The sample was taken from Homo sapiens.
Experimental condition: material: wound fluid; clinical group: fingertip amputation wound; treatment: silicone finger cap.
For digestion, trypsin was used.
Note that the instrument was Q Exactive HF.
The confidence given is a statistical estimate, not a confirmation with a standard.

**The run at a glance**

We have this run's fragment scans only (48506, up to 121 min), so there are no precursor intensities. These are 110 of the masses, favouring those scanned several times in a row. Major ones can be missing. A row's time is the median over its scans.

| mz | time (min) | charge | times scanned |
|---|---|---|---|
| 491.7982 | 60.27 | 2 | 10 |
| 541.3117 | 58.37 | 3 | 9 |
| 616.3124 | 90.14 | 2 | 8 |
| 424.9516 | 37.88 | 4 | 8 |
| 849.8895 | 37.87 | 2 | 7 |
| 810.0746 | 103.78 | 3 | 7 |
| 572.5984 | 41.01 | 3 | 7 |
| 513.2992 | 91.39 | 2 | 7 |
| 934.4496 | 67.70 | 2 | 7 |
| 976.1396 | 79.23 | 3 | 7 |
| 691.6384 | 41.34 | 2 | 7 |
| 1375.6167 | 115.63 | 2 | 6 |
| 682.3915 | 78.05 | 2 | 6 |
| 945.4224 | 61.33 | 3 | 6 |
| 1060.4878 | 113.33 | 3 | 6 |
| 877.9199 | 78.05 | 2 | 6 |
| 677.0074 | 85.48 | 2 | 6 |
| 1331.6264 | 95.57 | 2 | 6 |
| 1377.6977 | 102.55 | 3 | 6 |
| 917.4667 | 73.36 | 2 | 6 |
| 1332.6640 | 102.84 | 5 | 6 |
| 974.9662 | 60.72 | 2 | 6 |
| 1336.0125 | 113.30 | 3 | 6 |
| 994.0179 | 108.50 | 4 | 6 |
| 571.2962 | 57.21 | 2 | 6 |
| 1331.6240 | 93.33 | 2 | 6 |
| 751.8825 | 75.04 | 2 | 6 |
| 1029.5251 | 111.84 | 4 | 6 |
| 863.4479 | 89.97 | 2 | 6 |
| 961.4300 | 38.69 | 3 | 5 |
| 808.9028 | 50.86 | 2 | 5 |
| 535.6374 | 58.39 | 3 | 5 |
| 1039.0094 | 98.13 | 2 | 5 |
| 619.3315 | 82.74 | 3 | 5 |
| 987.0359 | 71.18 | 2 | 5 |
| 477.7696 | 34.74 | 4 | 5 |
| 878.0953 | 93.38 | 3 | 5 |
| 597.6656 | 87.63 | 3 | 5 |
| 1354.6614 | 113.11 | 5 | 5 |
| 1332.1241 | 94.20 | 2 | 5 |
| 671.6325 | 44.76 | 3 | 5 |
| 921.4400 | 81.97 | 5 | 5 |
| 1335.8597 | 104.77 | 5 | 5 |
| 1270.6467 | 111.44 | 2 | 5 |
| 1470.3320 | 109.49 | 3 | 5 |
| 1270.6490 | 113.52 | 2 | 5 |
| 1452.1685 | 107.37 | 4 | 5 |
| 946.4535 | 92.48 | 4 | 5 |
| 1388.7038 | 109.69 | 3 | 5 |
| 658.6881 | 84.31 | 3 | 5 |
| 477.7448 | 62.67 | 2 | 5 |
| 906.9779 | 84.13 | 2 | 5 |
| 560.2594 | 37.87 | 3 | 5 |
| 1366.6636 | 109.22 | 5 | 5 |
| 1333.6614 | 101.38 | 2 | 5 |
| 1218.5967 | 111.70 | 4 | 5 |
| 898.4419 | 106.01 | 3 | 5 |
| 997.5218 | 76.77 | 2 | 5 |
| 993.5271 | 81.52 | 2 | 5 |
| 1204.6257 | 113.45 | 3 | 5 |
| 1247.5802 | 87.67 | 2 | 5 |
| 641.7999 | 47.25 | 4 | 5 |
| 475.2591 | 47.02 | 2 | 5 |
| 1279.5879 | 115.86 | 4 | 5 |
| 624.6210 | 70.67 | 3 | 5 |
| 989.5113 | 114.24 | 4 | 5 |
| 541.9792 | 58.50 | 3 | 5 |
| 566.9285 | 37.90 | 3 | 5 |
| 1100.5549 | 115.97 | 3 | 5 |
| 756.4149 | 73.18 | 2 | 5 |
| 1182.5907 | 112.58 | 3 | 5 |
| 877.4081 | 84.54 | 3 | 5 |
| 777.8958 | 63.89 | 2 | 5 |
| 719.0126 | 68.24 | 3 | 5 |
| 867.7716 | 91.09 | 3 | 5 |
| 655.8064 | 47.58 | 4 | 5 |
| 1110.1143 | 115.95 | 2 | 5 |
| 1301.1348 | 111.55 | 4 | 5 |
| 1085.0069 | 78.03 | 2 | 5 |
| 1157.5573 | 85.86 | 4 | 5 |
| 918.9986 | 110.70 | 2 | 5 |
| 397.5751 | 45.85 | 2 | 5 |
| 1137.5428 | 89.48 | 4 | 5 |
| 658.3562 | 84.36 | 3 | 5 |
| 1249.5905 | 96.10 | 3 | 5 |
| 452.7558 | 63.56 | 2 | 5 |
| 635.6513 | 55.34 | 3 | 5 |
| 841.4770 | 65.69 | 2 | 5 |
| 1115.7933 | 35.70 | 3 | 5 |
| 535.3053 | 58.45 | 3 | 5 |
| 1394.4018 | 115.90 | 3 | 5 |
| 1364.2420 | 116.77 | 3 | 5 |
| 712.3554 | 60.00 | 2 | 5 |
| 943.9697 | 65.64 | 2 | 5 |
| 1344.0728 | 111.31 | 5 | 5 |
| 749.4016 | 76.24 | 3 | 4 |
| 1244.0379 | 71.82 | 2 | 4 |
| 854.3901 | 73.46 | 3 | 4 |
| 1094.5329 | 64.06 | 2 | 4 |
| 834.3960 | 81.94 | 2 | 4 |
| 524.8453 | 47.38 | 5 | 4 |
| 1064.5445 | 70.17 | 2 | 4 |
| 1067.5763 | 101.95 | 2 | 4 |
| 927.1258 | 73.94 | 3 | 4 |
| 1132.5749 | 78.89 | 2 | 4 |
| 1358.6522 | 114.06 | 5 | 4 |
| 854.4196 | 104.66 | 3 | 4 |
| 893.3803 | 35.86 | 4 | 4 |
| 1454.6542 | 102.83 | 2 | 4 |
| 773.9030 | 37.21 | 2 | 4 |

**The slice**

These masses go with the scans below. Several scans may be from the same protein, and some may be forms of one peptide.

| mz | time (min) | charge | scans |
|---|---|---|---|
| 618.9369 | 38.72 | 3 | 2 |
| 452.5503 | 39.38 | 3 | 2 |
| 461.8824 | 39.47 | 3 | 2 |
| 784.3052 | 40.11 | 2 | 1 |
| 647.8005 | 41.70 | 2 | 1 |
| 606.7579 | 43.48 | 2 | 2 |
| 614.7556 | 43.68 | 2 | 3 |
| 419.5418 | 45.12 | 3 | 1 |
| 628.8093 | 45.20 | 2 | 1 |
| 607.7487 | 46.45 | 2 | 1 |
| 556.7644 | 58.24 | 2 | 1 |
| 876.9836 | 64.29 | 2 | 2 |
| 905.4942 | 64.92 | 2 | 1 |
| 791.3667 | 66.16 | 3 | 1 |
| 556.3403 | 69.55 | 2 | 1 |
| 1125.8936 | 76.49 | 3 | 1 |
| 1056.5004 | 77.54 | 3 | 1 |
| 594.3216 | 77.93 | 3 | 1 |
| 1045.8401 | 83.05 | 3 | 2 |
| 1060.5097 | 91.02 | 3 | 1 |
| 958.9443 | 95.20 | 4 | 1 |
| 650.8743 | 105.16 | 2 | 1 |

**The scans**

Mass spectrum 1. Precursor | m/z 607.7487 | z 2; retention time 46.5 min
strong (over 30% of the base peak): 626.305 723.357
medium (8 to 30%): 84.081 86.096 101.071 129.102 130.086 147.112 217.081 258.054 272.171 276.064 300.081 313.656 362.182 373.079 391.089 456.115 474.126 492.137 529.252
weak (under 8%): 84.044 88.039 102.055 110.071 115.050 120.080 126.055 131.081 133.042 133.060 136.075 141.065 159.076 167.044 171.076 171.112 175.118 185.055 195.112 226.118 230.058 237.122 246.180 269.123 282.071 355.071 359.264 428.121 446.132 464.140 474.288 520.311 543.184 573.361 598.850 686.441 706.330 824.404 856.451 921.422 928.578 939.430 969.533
Top hit: (fo)-SC(cam)DTPPPC(cam)PR - 80% / S(fo)C(cam)DTPPPC(cam)PR - 10%
These differ only in where the modification sits.
Labelled peaks for the first candidate: [(88.039, "a1+"), (133.042, "immonium C(cam)"), (175.118, "y1+"), (195.112, "internal-PP"), (217.081, "internal-DT"), (258.054, "b2-H2O+"), (272.171, "y2+"), (276.064, "b2+"), (313.656, "y5++"), (362.182, "y6++"), (373.079, "b3-H2O+"), (391.089, "b3+"), (464.140, "a4+"), (474.126, "b4-H2O+"), (492.137, "b4+"), (529.252, "y4+"), (626.305, "y5+"), (706.330, "y6-NH3+"), (723.357, "y6+"), (824.404, "y7+"), (921.422, "y8-H2O+"), (939.430, "y8+")]

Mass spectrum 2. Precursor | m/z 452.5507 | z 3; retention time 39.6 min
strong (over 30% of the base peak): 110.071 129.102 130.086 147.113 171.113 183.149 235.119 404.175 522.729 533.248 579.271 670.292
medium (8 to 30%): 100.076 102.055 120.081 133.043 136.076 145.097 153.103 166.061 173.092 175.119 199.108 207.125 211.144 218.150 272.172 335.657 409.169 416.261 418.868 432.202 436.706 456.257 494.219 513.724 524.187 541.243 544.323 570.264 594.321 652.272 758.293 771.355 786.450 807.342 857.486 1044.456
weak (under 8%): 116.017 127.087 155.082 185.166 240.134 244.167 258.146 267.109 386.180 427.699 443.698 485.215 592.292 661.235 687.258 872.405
Top hit: TPLGDTTHTC(cam)PR - 99%
Labelled peaks: [(110.071, "immonium H"), (133.043, "immonium C(cam)"), (171.113, "a2+"), (175.119, "y1+"), (199.108, "b2+"), (272.172, "y2+"), (335.657, "y5++"), (386.180, "y6++"), (418.868, "y11+++"), (427.699, "y7-H2O++"), (432.202, "y3+"), (436.706, "y7++"), (485.215, "y8-H2O++"), (494.219, "y8++"), (513.724, "y9-H2O++"), (522.729, "y9++"), (533.248, "y4+"), (570.264, "y10-H2O++"), (579.271, "y10++"), (771.355, "y6+"), (872.405, "y7+"), (1044.456, "y9+")]

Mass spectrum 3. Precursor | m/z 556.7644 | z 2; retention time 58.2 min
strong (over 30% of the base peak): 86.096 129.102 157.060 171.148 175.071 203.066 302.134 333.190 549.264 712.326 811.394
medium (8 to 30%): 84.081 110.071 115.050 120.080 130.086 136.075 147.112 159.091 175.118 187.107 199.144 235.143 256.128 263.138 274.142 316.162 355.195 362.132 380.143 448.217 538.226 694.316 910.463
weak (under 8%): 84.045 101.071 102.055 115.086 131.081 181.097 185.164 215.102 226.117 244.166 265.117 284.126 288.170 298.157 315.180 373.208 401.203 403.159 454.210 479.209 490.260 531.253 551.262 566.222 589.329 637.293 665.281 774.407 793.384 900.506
Top hit: SDVVYTDWK - 99%
Labelled peaks: [(84.081, "immonium K-NH3"), (129.102, "y1-H2O+"), (130.086, "y1-NH3+"), (136.075, "immonium Y"), (147.112, "y1+"), (159.091, "immonium W"), (171.148, "internal-VV-CO"), (175.071, "a2+"), (187.107, "internal-DV-CO"), (199.144, "internal-VV"), (203.066, "b2+"), (215.102, "internal-DV"), (235.143, "internal-VY-CO"), (263.138, "internal-VY"), (265.117, "internal-YT"), (274.142, "a3+"), (284.126, "b3-H2O+"), (302.134, "b3+"), (315.180, "y2-H2O+"), (316.162, "y2-NH3+"), (333.190, "y2+"), (362.132, "internal-YTD-H2O"), (373.208, "a4+"), (380.143, "internal-YTD"), (401.203, "b4+"), (403.159, "internal-TDW"), (448.217, "y3+"), (479.209, "internal-VYTD"), (531.253, "y4-H2O+"), (549.264, "y4+"), (566.222, "internal-YTDW"), (694.316, "y5-H2O+"), (712.326, "y5+"), (793.384, "y6-H2O+"), (811.394, "y6+"), (910.463, "y7+")]

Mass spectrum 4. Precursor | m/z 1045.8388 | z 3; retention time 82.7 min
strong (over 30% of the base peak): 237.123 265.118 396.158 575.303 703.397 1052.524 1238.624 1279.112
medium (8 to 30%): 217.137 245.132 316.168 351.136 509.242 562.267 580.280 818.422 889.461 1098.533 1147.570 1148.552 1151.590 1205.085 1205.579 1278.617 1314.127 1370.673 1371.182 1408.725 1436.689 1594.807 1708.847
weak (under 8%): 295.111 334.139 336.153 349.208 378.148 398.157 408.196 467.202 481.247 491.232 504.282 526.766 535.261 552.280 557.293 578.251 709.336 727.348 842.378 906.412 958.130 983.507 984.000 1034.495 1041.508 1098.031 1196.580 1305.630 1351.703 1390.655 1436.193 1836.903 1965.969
Top hit: TYMLAFDVNDEKNWGLSVYADKPETTK - 99%
Labelled peaks: [(217.137, "internal-ML-CO"), (237.123, "a2+"), (245.132, "internal-ML"), (265.118, "b2+"), (295.111, "internal-YM"), (316.168, "internal-MLA"), (334.139, "internal-AFD"), (349.208, "y3+"), (378.148, "b3-H2O+"), (396.158, "b3+"), (408.196, "internal-YML"), (481.247, "a4+"), (491.232, "b4-H2O+"), (509.242, "b4+"), (526.766, "y9++"), (552.280, "a5+"), (557.293, "y5-H2O+"), (562.267, "b5-H2O+"), (575.303, "y5+"), (580.280, "b5+"), (703.397, "y6+"), (709.336, "b6-H2O+"), (727.348, "b6+"), (818.422, "y7+"), (842.378, "b7+"), (889.461, "y8+"), (983.507, "y17++"), (984.000, "y17++ 13C"), (1052.524, "y9+"), (1098.031, "y19++"), (1098.533, "y19++ 13C"), (1147.570, "y20++"), (1151.590, "y10+"), (1205.085, "y21++"), (1205.579, "y21++ 13C"), (1238.624, "y11+"), (1278.617, "y22++"), (1279.112, "y22++ 13C"), (1305.630, "y23-NH3++"), (1314.127, "y23++"), (1351.703, "y12+"), (1370.673, "y24++"), (1371.182, "y24++ 13C"), (1408.725, "y13+"), (1436.193, "y25++"), (1436.689, "y25++ 13C"), (1594.807, "y14+"), (1708.847, "y15+")]

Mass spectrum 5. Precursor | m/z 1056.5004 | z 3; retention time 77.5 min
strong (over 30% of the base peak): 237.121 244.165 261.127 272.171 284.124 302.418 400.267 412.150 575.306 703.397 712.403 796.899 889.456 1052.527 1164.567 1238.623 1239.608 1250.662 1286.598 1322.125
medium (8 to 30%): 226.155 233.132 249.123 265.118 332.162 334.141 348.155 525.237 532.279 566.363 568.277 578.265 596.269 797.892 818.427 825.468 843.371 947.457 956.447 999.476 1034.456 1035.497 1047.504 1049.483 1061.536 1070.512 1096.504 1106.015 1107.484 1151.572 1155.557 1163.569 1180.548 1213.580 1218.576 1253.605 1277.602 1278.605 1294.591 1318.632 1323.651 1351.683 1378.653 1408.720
Relative to scan 4, the neutral mass is about 31.98 Da heavier. Recurring here: that scan's y6+, y7+, y8+, y9+, y10+, y11+, y12+ and y13+.
Top hit: TYM(ox)LAFDVNDEKNW(ox)GLSVYADKPETTK - 65%
Labelled peaks: [(226.155, "internal-KP"), (233.132, "internal-M(ox)L-CO"), (237.121, "a2+"), (261.127, "internal-M(ox)L"), (265.118, "b2+"), (332.162, "internal-M(ox)LA"), (348.155, "b3-CH4SO+"), (412.150, "b3+"), (525.237, "b4+"), (568.277, "a5+"), (575.306, "y5+"), (578.265, "b5-H2O+"), (596.269, "b5+"), (703.397, "y6+"), (796.899, "y14-H2O++"), (818.427, "y7+"), (889.456, "y8+"), (956.447, "b16-H2O++"), (1035.497, "y9-NH3+"), (1049.483, "b18-H2O++"), (1052.527, "y9+"), (1106.015, "y19++"), (1151.572, "y10+"), (1155.557, "y20++"), (1238.623, "y11+"), (1277.602, "y22-H2O++"), (1286.598, "y22++"), (1322.125, "y23++"), (1351.683, "y12+"), (1378.653, "y24++"), (1408.720, "y13+")]

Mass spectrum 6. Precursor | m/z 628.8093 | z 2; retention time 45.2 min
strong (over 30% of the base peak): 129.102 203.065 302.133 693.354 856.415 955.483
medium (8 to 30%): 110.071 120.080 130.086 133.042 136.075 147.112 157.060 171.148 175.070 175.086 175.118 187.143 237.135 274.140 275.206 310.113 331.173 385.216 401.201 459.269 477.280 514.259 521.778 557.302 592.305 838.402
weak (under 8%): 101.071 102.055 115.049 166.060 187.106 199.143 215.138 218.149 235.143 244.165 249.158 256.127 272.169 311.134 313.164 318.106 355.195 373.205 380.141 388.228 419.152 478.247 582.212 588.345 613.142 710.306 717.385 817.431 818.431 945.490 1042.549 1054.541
Against scan 3, this peptide measures about 144.09 Da heavier. Shared peaks include scan 3's b2+, b3+, b4+ and y1+. Shifted by that mass: that scan's y2+ to 477.280 (y3+ here), y3+ to 592.305 (y4+ here), y4+ to 693.354 (y5+ here), y5+ to 856.415 (y6+ here), y6+ to 955.483 (y7+ here).
Top hit: SDVVYTDW(ox)KK - 90%
Labelled peaks: [(129.102, "y1-H2O+"), (130.086, "y1-NH3+"), (136.075, "immonium Y"), (147.112, "y1+"), (171.148, "internal-VV-CO"), (175.070, "a2+"), (199.143, "internal-VV"), (203.065, "b2+"), (274.140, "a3+"), (275.206, "y2+"), (302.133, "b3+"), (318.106, "internal-DW(ox)"), (331.173, "internal-W(ox)K"), (373.205, "a4+"), (380.141, "internal-YTD"), (401.201, "b4+"), (419.152, "internal-TDW(ox)"), (459.269, "y3-H2O+"), (477.280, "y3+"), (478.247, "y7++"), (582.212, "internal-YTDW(ox)"), (592.305, "y4+"), (693.354, "y5+"), (838.402, "y6-H2O+"), (856.415, "y6+"), (955.483, "y7+")]

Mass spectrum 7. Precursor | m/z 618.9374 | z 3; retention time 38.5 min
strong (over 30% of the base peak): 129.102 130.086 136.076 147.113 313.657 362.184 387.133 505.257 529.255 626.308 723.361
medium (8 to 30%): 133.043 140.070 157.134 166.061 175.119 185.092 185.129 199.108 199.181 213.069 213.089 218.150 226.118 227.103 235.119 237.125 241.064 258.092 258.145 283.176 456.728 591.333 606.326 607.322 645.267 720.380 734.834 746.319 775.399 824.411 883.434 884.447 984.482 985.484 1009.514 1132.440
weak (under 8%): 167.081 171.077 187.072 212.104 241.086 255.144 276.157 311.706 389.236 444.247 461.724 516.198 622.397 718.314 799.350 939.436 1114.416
Top hit: C(cam)PEPK(cam)SC(cam)DTPPPC(cam)PR - 70%
Labelled peaks: [(133.043, "a1+"), (175.119, "y1+"), (255.144, "y2-NH3+"), (258.092, "b2+"), (313.657, "y5++"), (362.184, "y6++"), (387.133, "b3+"), (516.198, "b8++"), (529.255, "y4+"), (626.308, "y5+"), (645.267, "internal-PK(cam)SC(cam)D"), (723.361, "y6+"), (734.834, "y12++"), (746.319, "internal-PK(cam)SC(cam)DT"), (824.411, "y7+"), (939.436, "y8+"), (1132.440, "b9+")]

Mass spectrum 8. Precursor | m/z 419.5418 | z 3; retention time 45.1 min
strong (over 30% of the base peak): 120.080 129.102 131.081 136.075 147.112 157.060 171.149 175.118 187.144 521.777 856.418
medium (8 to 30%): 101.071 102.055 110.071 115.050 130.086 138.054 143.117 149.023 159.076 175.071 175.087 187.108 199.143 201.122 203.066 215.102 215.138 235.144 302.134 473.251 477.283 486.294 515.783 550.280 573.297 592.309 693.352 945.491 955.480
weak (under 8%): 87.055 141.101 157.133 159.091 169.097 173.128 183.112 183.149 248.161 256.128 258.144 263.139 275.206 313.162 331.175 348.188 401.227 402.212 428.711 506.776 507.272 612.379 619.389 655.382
The same neutral mass as scan 6, at another charge and at about the same time. Recurring here: that scan's b3+, y1+, y2+, y3+, y4+, y5+, y6+ and y7+.
Top hit: SDVVYTDW(ox)KK - 90%
Labelled peaks: [(129.102, "y1-H2O+"), (130.086, "y1-NH3+"), (136.075, "immonium Y"), (147.112, "y1+"), (159.091, "immonium W"), (175.071, "a2+"), (203.066, "b2+"), (275.206, "y2+"), (302.134, "b3+"), (428.711, "y6++"), (477.283, "y3+"), (592.309, "y4+"), (693.352, "y5+"), (856.418, "y6+"), (955.480, "y7+")]

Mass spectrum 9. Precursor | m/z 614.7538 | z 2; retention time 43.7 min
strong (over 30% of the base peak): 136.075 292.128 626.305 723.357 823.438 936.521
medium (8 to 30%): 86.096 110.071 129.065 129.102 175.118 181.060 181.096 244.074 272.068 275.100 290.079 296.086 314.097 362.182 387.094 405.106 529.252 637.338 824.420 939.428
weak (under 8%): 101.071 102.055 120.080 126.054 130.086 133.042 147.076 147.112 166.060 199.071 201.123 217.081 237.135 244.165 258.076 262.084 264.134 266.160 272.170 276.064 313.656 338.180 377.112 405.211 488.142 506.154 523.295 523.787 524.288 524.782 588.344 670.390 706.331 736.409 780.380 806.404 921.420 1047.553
Top hit: (ac)-SC(cam)DTPPPC(cam)PR - 90%
Labelled peaks: [(102.055, "a1+"), (133.042, "immonium C(cam)"), (175.118, "y1+"), (199.071, "internal-DT-H2O"), (217.081, "internal-DT"), (262.084, "a2+"), (272.068, "b2-H2O+"), (272.170, "y2+"), (276.064, "internal-C(cam)D"), (290.079, "b2+"), (313.656, "y5++"), (362.182, "y6++"), (377.112, "a3+"), (387.094, "b3-H2O+"), (405.106, "b3+"), (488.142, "b4-H2O+"), (506.154, "b4+"), (529.252, "y4+"), (626.305, "y5+"), (706.331, "y6-NH3+"), (723.357, "y6+"), (921.420, "y8-H2O+"), (939.428, "y8+")]

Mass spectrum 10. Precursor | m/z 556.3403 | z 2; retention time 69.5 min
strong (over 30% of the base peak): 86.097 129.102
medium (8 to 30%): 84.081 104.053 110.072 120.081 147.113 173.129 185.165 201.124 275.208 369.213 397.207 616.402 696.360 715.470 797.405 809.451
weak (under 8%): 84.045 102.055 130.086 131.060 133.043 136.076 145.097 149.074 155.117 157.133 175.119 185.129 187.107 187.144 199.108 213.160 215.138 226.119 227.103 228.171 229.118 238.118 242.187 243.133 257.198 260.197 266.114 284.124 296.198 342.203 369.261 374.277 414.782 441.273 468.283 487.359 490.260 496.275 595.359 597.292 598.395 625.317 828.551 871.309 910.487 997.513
Top hit: no peptide assigned

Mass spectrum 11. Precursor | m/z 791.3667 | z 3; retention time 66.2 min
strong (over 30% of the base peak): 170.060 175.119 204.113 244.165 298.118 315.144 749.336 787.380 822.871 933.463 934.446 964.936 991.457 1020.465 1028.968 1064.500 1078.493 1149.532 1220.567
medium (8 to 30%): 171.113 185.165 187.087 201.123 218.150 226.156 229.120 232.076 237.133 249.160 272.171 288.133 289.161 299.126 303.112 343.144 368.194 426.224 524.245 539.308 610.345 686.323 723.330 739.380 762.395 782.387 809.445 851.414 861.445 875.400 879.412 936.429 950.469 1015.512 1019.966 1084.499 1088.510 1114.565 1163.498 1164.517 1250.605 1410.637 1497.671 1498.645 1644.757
Top hit: unassigned

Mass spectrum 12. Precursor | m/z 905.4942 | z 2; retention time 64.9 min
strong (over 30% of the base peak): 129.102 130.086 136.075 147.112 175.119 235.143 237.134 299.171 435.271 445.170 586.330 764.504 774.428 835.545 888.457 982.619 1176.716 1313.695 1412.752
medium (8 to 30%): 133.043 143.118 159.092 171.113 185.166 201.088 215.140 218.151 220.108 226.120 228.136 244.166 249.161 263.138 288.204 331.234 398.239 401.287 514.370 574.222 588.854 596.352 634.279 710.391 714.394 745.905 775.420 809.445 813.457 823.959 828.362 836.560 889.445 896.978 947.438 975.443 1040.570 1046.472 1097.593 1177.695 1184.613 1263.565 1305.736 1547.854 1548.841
Top hit: YVGGQEH(cam)FAHLLILR - 90%
Labelled peaks: [(136.075, "immonium Y"), (175.119, "y1+"), (235.143, "a2+"), (263.138, "b2+"), (288.204, "y2+"), (401.287, "y3+"), (435.271, "internal-AHLL"), (514.370, "y4+"), (588.854, "y9++"), (634.279, "b6+"), (745.905, "y12++"), (764.504, "y6+"), (774.428, "y13++"), (809.445, "b14-H2O++"), (823.959, "y14++"), (828.362, "b7+"), (835.545, "y7+"), (896.978, "precursor-NH3++"), (947.438, "a8+"), (975.443, "b8+"), (982.619, "y8+"), (1046.472, "b9+"), (1176.716, "y9+"), (1305.736, "y10+"), (1547.854, "y13+")]

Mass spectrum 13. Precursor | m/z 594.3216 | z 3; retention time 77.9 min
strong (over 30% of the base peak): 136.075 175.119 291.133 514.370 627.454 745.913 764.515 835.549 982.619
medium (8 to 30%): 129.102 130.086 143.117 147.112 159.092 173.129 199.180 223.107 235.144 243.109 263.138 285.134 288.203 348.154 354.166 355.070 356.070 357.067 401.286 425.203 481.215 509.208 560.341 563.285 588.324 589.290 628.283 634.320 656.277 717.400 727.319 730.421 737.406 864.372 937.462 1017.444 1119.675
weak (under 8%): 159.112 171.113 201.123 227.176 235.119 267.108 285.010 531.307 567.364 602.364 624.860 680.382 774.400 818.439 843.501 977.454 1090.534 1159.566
Against scan 12, this peptide measures about 29.03 Da lighter. Shared peaks include that scan's y1+, y2+, y3+, y4+, y6+, y7+ and y8+. Moved by the same mass: scan 12's b9+ to 1017.444.
Top hit: (fo)-YVGGQEHFAHLLILR - 85%
Labelled peaks: [(136.075, "immonium Y"), (175.119, "y1+"), (199.180, "internal-LL-CO"), (227.176, "internal-LL"), (243.109, "internal-GGQ"), (263.138, "a2+"), (267.108, "internal-EH"), (285.134, "internal-HF"), (288.203, "y2+"), (291.133, "b2+"), (348.154, "b3+"), (401.286, "y3+"), (514.370, "y4+"), (560.341, "y9++"), (624.860, "y10++"), (627.454, "y5+"), (680.382, "y11-NH3++"), (717.400, "y12++"), (737.406, "y13-NH3++"), (745.913, "y13++"), (764.515, "y6+"), (835.549, "y7+"), (982.619, "y8+"), (1017.444, "b9+"), (1119.675, "y9+")]

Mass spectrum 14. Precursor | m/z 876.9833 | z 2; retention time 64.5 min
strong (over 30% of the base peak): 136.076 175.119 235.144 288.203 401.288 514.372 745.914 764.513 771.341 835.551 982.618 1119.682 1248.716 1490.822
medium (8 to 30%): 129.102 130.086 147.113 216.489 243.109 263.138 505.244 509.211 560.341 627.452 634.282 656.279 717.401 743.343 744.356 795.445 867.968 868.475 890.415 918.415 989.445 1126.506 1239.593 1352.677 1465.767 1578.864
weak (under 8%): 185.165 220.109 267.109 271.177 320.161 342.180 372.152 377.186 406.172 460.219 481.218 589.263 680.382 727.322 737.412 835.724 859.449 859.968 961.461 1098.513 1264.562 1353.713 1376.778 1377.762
Compared with scan 12, the neutral mass is about 57.02 Da lighter. Recurring here: that scan's b6+, y1+, y2+, y3+, y4+, y6+, y7+ and y8+. Moved by the same mass, divided by the ion's charge: that scan's b7+ to 771.341, b8+ to 918.415, b9+ to 989.445, y9+ to 1119.682, y9++ to 560.341.
Top hit: YVGGQEHFAHLLILR - 99%
Labelled peaks: [(136.076, "immonium Y"), (175.119, "y1+"), (235.144, "a2+"), (243.109, "internal-GGQ"), (263.138, "b2+"), (267.109, "internal-EH"), (271.177, "y2-NH3+"), (288.203, "y2+"), (320.161, "b3+"), (342.180, "internal-VGGQ"), (372.152, "internal-GGQE"), (377.186, "b4+"), (401.288, "y3+"), (505.244, "b5+"), (514.372, "y4+"), (560.341, "y9++"), (627.452, "y5+"), (634.282, "b6+"), (680.382, "y11-NH3++"), (717.401, "y12++"), (743.343, "a7+"), (745.914, "y13++"), (764.513, "y6+"), (771.341, "b7+"), (795.445, "y14++"), (835.551, "y7+"), (867.968, "precursor-H2O++"), (868.475, "precursor-NH3++"), (890.415, "a8+"), (918.415, "b8+"), (982.618, "y8+"), (989.445, "b9+"), (1098.513, "a10+"), (1119.682, "y9+"), (1126.506, "b10+"), (1239.593, "b11+"), (1248.716, "y10+"), (1352.677, "b12+"), (1376.778, "y11+"), (1465.767, "b13+"), (1490.822, "y13+")]

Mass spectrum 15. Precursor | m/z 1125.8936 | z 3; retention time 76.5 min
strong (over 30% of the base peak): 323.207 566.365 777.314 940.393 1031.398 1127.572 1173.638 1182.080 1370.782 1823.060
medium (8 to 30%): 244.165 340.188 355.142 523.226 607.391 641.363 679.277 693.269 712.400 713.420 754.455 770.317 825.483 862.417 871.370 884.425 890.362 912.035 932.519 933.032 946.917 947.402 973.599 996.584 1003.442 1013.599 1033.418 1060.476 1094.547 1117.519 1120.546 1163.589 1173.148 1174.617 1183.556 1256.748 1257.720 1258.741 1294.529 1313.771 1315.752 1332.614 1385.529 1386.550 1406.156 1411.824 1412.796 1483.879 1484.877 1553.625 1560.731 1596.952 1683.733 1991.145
Top hit: SC(cam)D(cam)TPPPC(cam)PRC(cam)PAPELLGGPSVFLFPPKPK - 20% / (cam)-SC(cam)DTPPPC(cam)PRC(cam)PAPELLGGPSVFLFPPKPK - 10%
These differ only in where the modification sits.
Labelled peaks for the first candidate: [(244.165, "y2+"), (323.207, "internal-PPK"), (340.188, "internal-PEL"), (355.142, "internal-PPC(cam)"), (566.365, "y5+"), (693.269, "b11++"), (713.420, "y6+"), (777.314, "b13++"), (890.362, "b15++"), (912.035, "y17++"), (946.917, "b16++"), (973.599, "y8+"), (1003.442, "b17++"), (1060.476, "b19++"), (1256.748, "y11+"), (1313.771, "y12+"), (1370.782, "y13+"), (1385.529, "b11+"), (1483.879, "y14+"), (1484.877, "y14+ 13C"), (1553.625, "b13+"), (1596.952, "y15+"), (1823.060, "y17+"), (1991.145, "y19+")]

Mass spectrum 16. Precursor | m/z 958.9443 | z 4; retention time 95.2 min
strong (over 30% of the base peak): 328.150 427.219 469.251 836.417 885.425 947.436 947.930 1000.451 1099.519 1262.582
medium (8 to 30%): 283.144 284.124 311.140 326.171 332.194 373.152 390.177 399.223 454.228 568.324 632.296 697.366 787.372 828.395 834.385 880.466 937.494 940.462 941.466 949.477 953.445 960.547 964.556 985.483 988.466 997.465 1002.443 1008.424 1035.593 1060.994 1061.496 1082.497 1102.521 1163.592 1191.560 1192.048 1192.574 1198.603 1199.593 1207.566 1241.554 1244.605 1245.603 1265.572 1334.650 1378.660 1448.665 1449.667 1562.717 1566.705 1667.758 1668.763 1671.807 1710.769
Top hit: none found

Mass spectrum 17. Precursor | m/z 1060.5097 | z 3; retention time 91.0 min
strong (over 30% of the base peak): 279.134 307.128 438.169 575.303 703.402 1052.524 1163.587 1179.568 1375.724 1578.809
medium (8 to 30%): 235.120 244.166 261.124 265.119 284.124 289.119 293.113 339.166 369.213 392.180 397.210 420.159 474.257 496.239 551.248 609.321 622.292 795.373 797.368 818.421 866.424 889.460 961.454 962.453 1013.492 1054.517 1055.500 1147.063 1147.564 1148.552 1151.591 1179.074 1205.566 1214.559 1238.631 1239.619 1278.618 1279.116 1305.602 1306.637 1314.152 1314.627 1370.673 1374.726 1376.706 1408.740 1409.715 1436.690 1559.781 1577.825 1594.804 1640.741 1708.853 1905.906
Against scan 4, this peptide measures about 44.01 Da heavier. Shared peaks include scan 4's y11+, y13+, y14+, y15+, y20++, y22++, y23++ and y24++.
Top hit: T(fo)YM(ox)LAFDVNDEKNWGLSVYADKPETTK - 55% / (fo)-TYM(ox)LAFDVNDEKNWGLSVYADKPETTK - 25%
These differ only in where the modification sits.
Labelled peaks for the first candidate: [(265.119, "a2+"), (293.113, "b2+"), (575.303, "y5+"), (703.402, "y6+"), (818.421, "y7+"), (889.460, "y8+"), (1052.524, "y9+"), (1055.500, "b18-H2O++"), (1147.564, "y20++"), (1151.591, "y10+"), (1238.631, "y11+"), (1278.618, "y22++"), (1279.116, "y22++ 13C"), (1305.602, "y23-NH3++"), (1314.152, "y23++"), (1370.673, "y24++"), (1408.740, "y13+"), (1594.804, "y14+"), (1708.853, "y15+")]

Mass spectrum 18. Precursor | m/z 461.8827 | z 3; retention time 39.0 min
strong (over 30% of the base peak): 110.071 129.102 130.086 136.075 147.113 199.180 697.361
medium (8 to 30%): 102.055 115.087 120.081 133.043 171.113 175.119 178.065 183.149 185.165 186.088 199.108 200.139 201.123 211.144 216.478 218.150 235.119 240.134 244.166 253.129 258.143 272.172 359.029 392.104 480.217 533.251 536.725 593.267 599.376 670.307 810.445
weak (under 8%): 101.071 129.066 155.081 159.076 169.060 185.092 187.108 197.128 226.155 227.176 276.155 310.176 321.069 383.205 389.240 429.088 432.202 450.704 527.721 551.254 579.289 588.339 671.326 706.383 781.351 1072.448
Top hit: TPLGDTT(fo)HTC(cam)PR - 50% / TPLGDT(fo)THTC(cam)PR - 40%
These differ only in where the modification sits.
Labelled peaks for the first candidate: [(110.071, "immonium H"), (133.043, "immonium C(cam)"), (171.113, "a2+"), (175.119, "y1+"), (199.108, "b2+"), (272.172, "y2+"), (432.202, "y3+"), (450.704, "y7++"), (527.721, "y9-H2O++"), (533.251, "y4+"), (536.725, "y9++"), (593.267, "y10++"), (670.307, "y5+"), (1072.448, "y9+")]

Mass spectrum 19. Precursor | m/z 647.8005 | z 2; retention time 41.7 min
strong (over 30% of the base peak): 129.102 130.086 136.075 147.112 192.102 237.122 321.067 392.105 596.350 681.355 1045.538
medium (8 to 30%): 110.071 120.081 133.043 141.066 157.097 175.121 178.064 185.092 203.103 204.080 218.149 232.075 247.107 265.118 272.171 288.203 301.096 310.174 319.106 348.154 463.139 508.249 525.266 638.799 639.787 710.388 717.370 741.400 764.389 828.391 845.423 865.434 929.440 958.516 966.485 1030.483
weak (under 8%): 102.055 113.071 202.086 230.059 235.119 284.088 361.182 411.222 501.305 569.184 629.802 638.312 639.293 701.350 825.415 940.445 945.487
Top hit: YTTTM(ox)GVNTYK - 99%
Labelled peaks: [(129.102, "y1-H2O+"), (130.086, "y1-NH3+"), (136.075, "immonium Y"), (147.112, "y1+"), (237.122, "a2+"), (247.107, "b2-H2O+"), (265.118, "b2+"), (310.174, "y2+"), (348.154, "b3-H2O+"), (411.222, "y3+"), (525.266, "y4+"), (638.799, "precursor-H2O++"), (639.293, "precursor-NH3++"), (681.355, "y6+"), (764.389, "y7-CH4SO+"), (828.391, "y7+"), (865.434, "y8-CH4SO+"), (929.440, "y8+"), (966.485, "y9-CH4SO+"), (1030.483, "y9+")]

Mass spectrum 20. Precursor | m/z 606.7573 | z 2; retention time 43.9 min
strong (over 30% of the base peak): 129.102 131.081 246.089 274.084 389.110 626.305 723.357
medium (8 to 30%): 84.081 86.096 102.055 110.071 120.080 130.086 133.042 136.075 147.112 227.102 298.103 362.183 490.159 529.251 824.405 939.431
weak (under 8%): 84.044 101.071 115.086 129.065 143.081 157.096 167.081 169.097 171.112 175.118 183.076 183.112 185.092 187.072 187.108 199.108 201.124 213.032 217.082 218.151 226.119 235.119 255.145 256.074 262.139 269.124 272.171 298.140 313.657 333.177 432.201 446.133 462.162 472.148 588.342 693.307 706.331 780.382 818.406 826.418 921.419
Against scan 9, this peptide measures about 15.99 Da lighter. The peaks in common include scan 9's y1+, y2+, y4+, y5+, y5++, y6+, y6++ and y8+. Moved by the same mass: scan 9's b2+ to 274.084, b3+ to 389.110, b4+ to 490.159.
Top hit: (+26)-SC(cam)DTPPPC(cam)PR - 90%
Labelled peaks: [(133.042, "immonium C(cam)"), (171.112, "internal-TP-CO"), (175.118, "y1+"), (199.108, "internal-TP"), (217.082, "internal-DT"), (246.089, "a2+"), (255.145, "y2-NH3+"), (256.074, "b2-H2O+"), (272.171, "y2+"), (274.084, "b2+"), (313.657, "y5++"), (362.183, "y6++"), (389.110, "b3+"), (432.201, "y3+"), (462.162, "a4+"), (472.148, "b4-H2O+"), (490.159, "b4+"), (529.251, "y4+"), (626.305, "y5+"), (706.331, "y6-NH3+"), (723.357, "y6+"), (824.405, "y7+"), (921.419, "y8-H2O+"), (939.431, "y8+")]

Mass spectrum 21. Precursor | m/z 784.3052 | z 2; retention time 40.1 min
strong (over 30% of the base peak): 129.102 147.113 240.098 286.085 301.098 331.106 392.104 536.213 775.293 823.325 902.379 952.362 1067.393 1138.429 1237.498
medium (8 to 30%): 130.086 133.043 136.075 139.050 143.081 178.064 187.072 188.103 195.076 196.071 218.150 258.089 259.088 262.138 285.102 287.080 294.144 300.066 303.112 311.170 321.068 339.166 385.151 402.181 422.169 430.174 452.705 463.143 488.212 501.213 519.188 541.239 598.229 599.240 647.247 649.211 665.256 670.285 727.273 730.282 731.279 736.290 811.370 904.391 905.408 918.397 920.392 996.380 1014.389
Top hit: unidentified

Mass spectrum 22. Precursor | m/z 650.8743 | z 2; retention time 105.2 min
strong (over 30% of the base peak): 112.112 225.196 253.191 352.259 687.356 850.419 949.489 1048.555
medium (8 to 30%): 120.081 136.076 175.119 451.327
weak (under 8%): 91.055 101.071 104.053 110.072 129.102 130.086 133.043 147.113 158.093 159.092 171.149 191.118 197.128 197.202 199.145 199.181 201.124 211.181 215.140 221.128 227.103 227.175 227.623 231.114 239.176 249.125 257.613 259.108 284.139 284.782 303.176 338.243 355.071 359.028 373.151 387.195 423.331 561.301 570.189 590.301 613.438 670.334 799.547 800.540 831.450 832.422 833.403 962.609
Top hit: (+26)-LLVVYPWTQR - 85%
Labelled peaks: [(101.071, "immonium Q"), (112.112, "a1+"), (136.076, "immonium Y"), (158.093, "y1-NH3+"), (159.092, "immonium W"), (171.149, "internal-VV-CO"), (175.119, "y1+"), (199.145, "internal-VV"), (225.196, "a2+"), (253.191, "b2+"), (284.139, "internal-PW"), (303.176, "y2+"), (352.259, "b3+"), (387.195, "y3-NH3+"), (423.331, "a4+"), (451.327, "b4+"), (590.301, "y4+"), (670.334, "y5-NH3+"), (687.356, "y5+"), (850.419, "y6+"), (949.489, "y7+"), (1048.555, "y8+")]

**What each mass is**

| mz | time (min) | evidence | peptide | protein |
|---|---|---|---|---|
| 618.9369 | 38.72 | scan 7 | C(cam)PEPK(cam)SC(cam)DTPPPC(cam)PR (uncertain) | IGHG3, if the peptide is right |
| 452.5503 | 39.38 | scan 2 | TPLGDTTHTC(cam)PR | IGHG3 |
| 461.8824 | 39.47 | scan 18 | TPLGDTT(fo)HTC(cam)PR (site uncertain) | IGHG3 |
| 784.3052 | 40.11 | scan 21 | unknown | - |
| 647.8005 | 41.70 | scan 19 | YTTTM(ox)GVNTYK | C1R |
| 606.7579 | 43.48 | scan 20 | (+26)-SC(cam)DTPPPC(cam)PR | IGHG3 |
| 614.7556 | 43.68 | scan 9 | (ac)-SC(cam)DTPPPC(cam)PR | IGHG3 |
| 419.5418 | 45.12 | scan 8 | SDVVYTDW(ox)KK | ORM1 |
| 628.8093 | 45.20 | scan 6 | SDVVYTDW(ox)KK | ORM1 |
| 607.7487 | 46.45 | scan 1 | (fo)-SC(cam)DTPPPC(cam)PR (site uncertain) | IGHG3 |
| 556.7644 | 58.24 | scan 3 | SDVVYTDWK | ORM1 |
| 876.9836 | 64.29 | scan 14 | YVGGQEHFAHLLILR | ORM1 |
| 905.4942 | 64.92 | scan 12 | YVGGQEH(cam)FAHLLILR | ORM1 |
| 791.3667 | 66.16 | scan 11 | unknown | - |
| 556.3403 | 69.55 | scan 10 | unknown | - |
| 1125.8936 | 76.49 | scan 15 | SC(cam)D(cam)TPPPC(cam)PRC(cam)PAPELLGGPSVFLFPPKPK (only a guess) | IGHG3, if the peptide is right |
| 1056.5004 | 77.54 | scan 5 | TYM(ox)LAFDVNDEKNW(ox)GLSVYADKPETTK (uncertain) | ORM1, if the peptide is right |
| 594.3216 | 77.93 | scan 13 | (fo)-YVGGQEHFAHLLILR | ORM1 |
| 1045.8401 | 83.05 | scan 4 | TYMLAFDVNDEKNWGLSVYADKPETTK | ORM1 |
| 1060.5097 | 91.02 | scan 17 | T(fo)YM(ox)LAFDVNDEKNWGLSVYADKPETTK (uncertain) | ORM1, if the peptide is right |
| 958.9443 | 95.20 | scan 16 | unknown | - |
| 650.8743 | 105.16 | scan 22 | (+26)-LLVVYPWTQR | HBB (or a close relative) |

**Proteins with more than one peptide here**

- Scans 1, 2, 9, 18 and 20: 2 peptides of Immunoglobulin heavy constant gamma 3 (IGHG3, P01860). These scans cover residues 102-113 and 119-128 of its 446 residues. Scans 7 and 15 may belong here too.
- Scans 3, 4, 6, 8, 12, 13 and 14: 4 peptides of Alpha-1-acid glycoprotein 1 (ORM1, P02763). These scans cover residues 109-123, 127-153 and 171-180 of its 201 residues. Scans 5 and 17 may belong here too.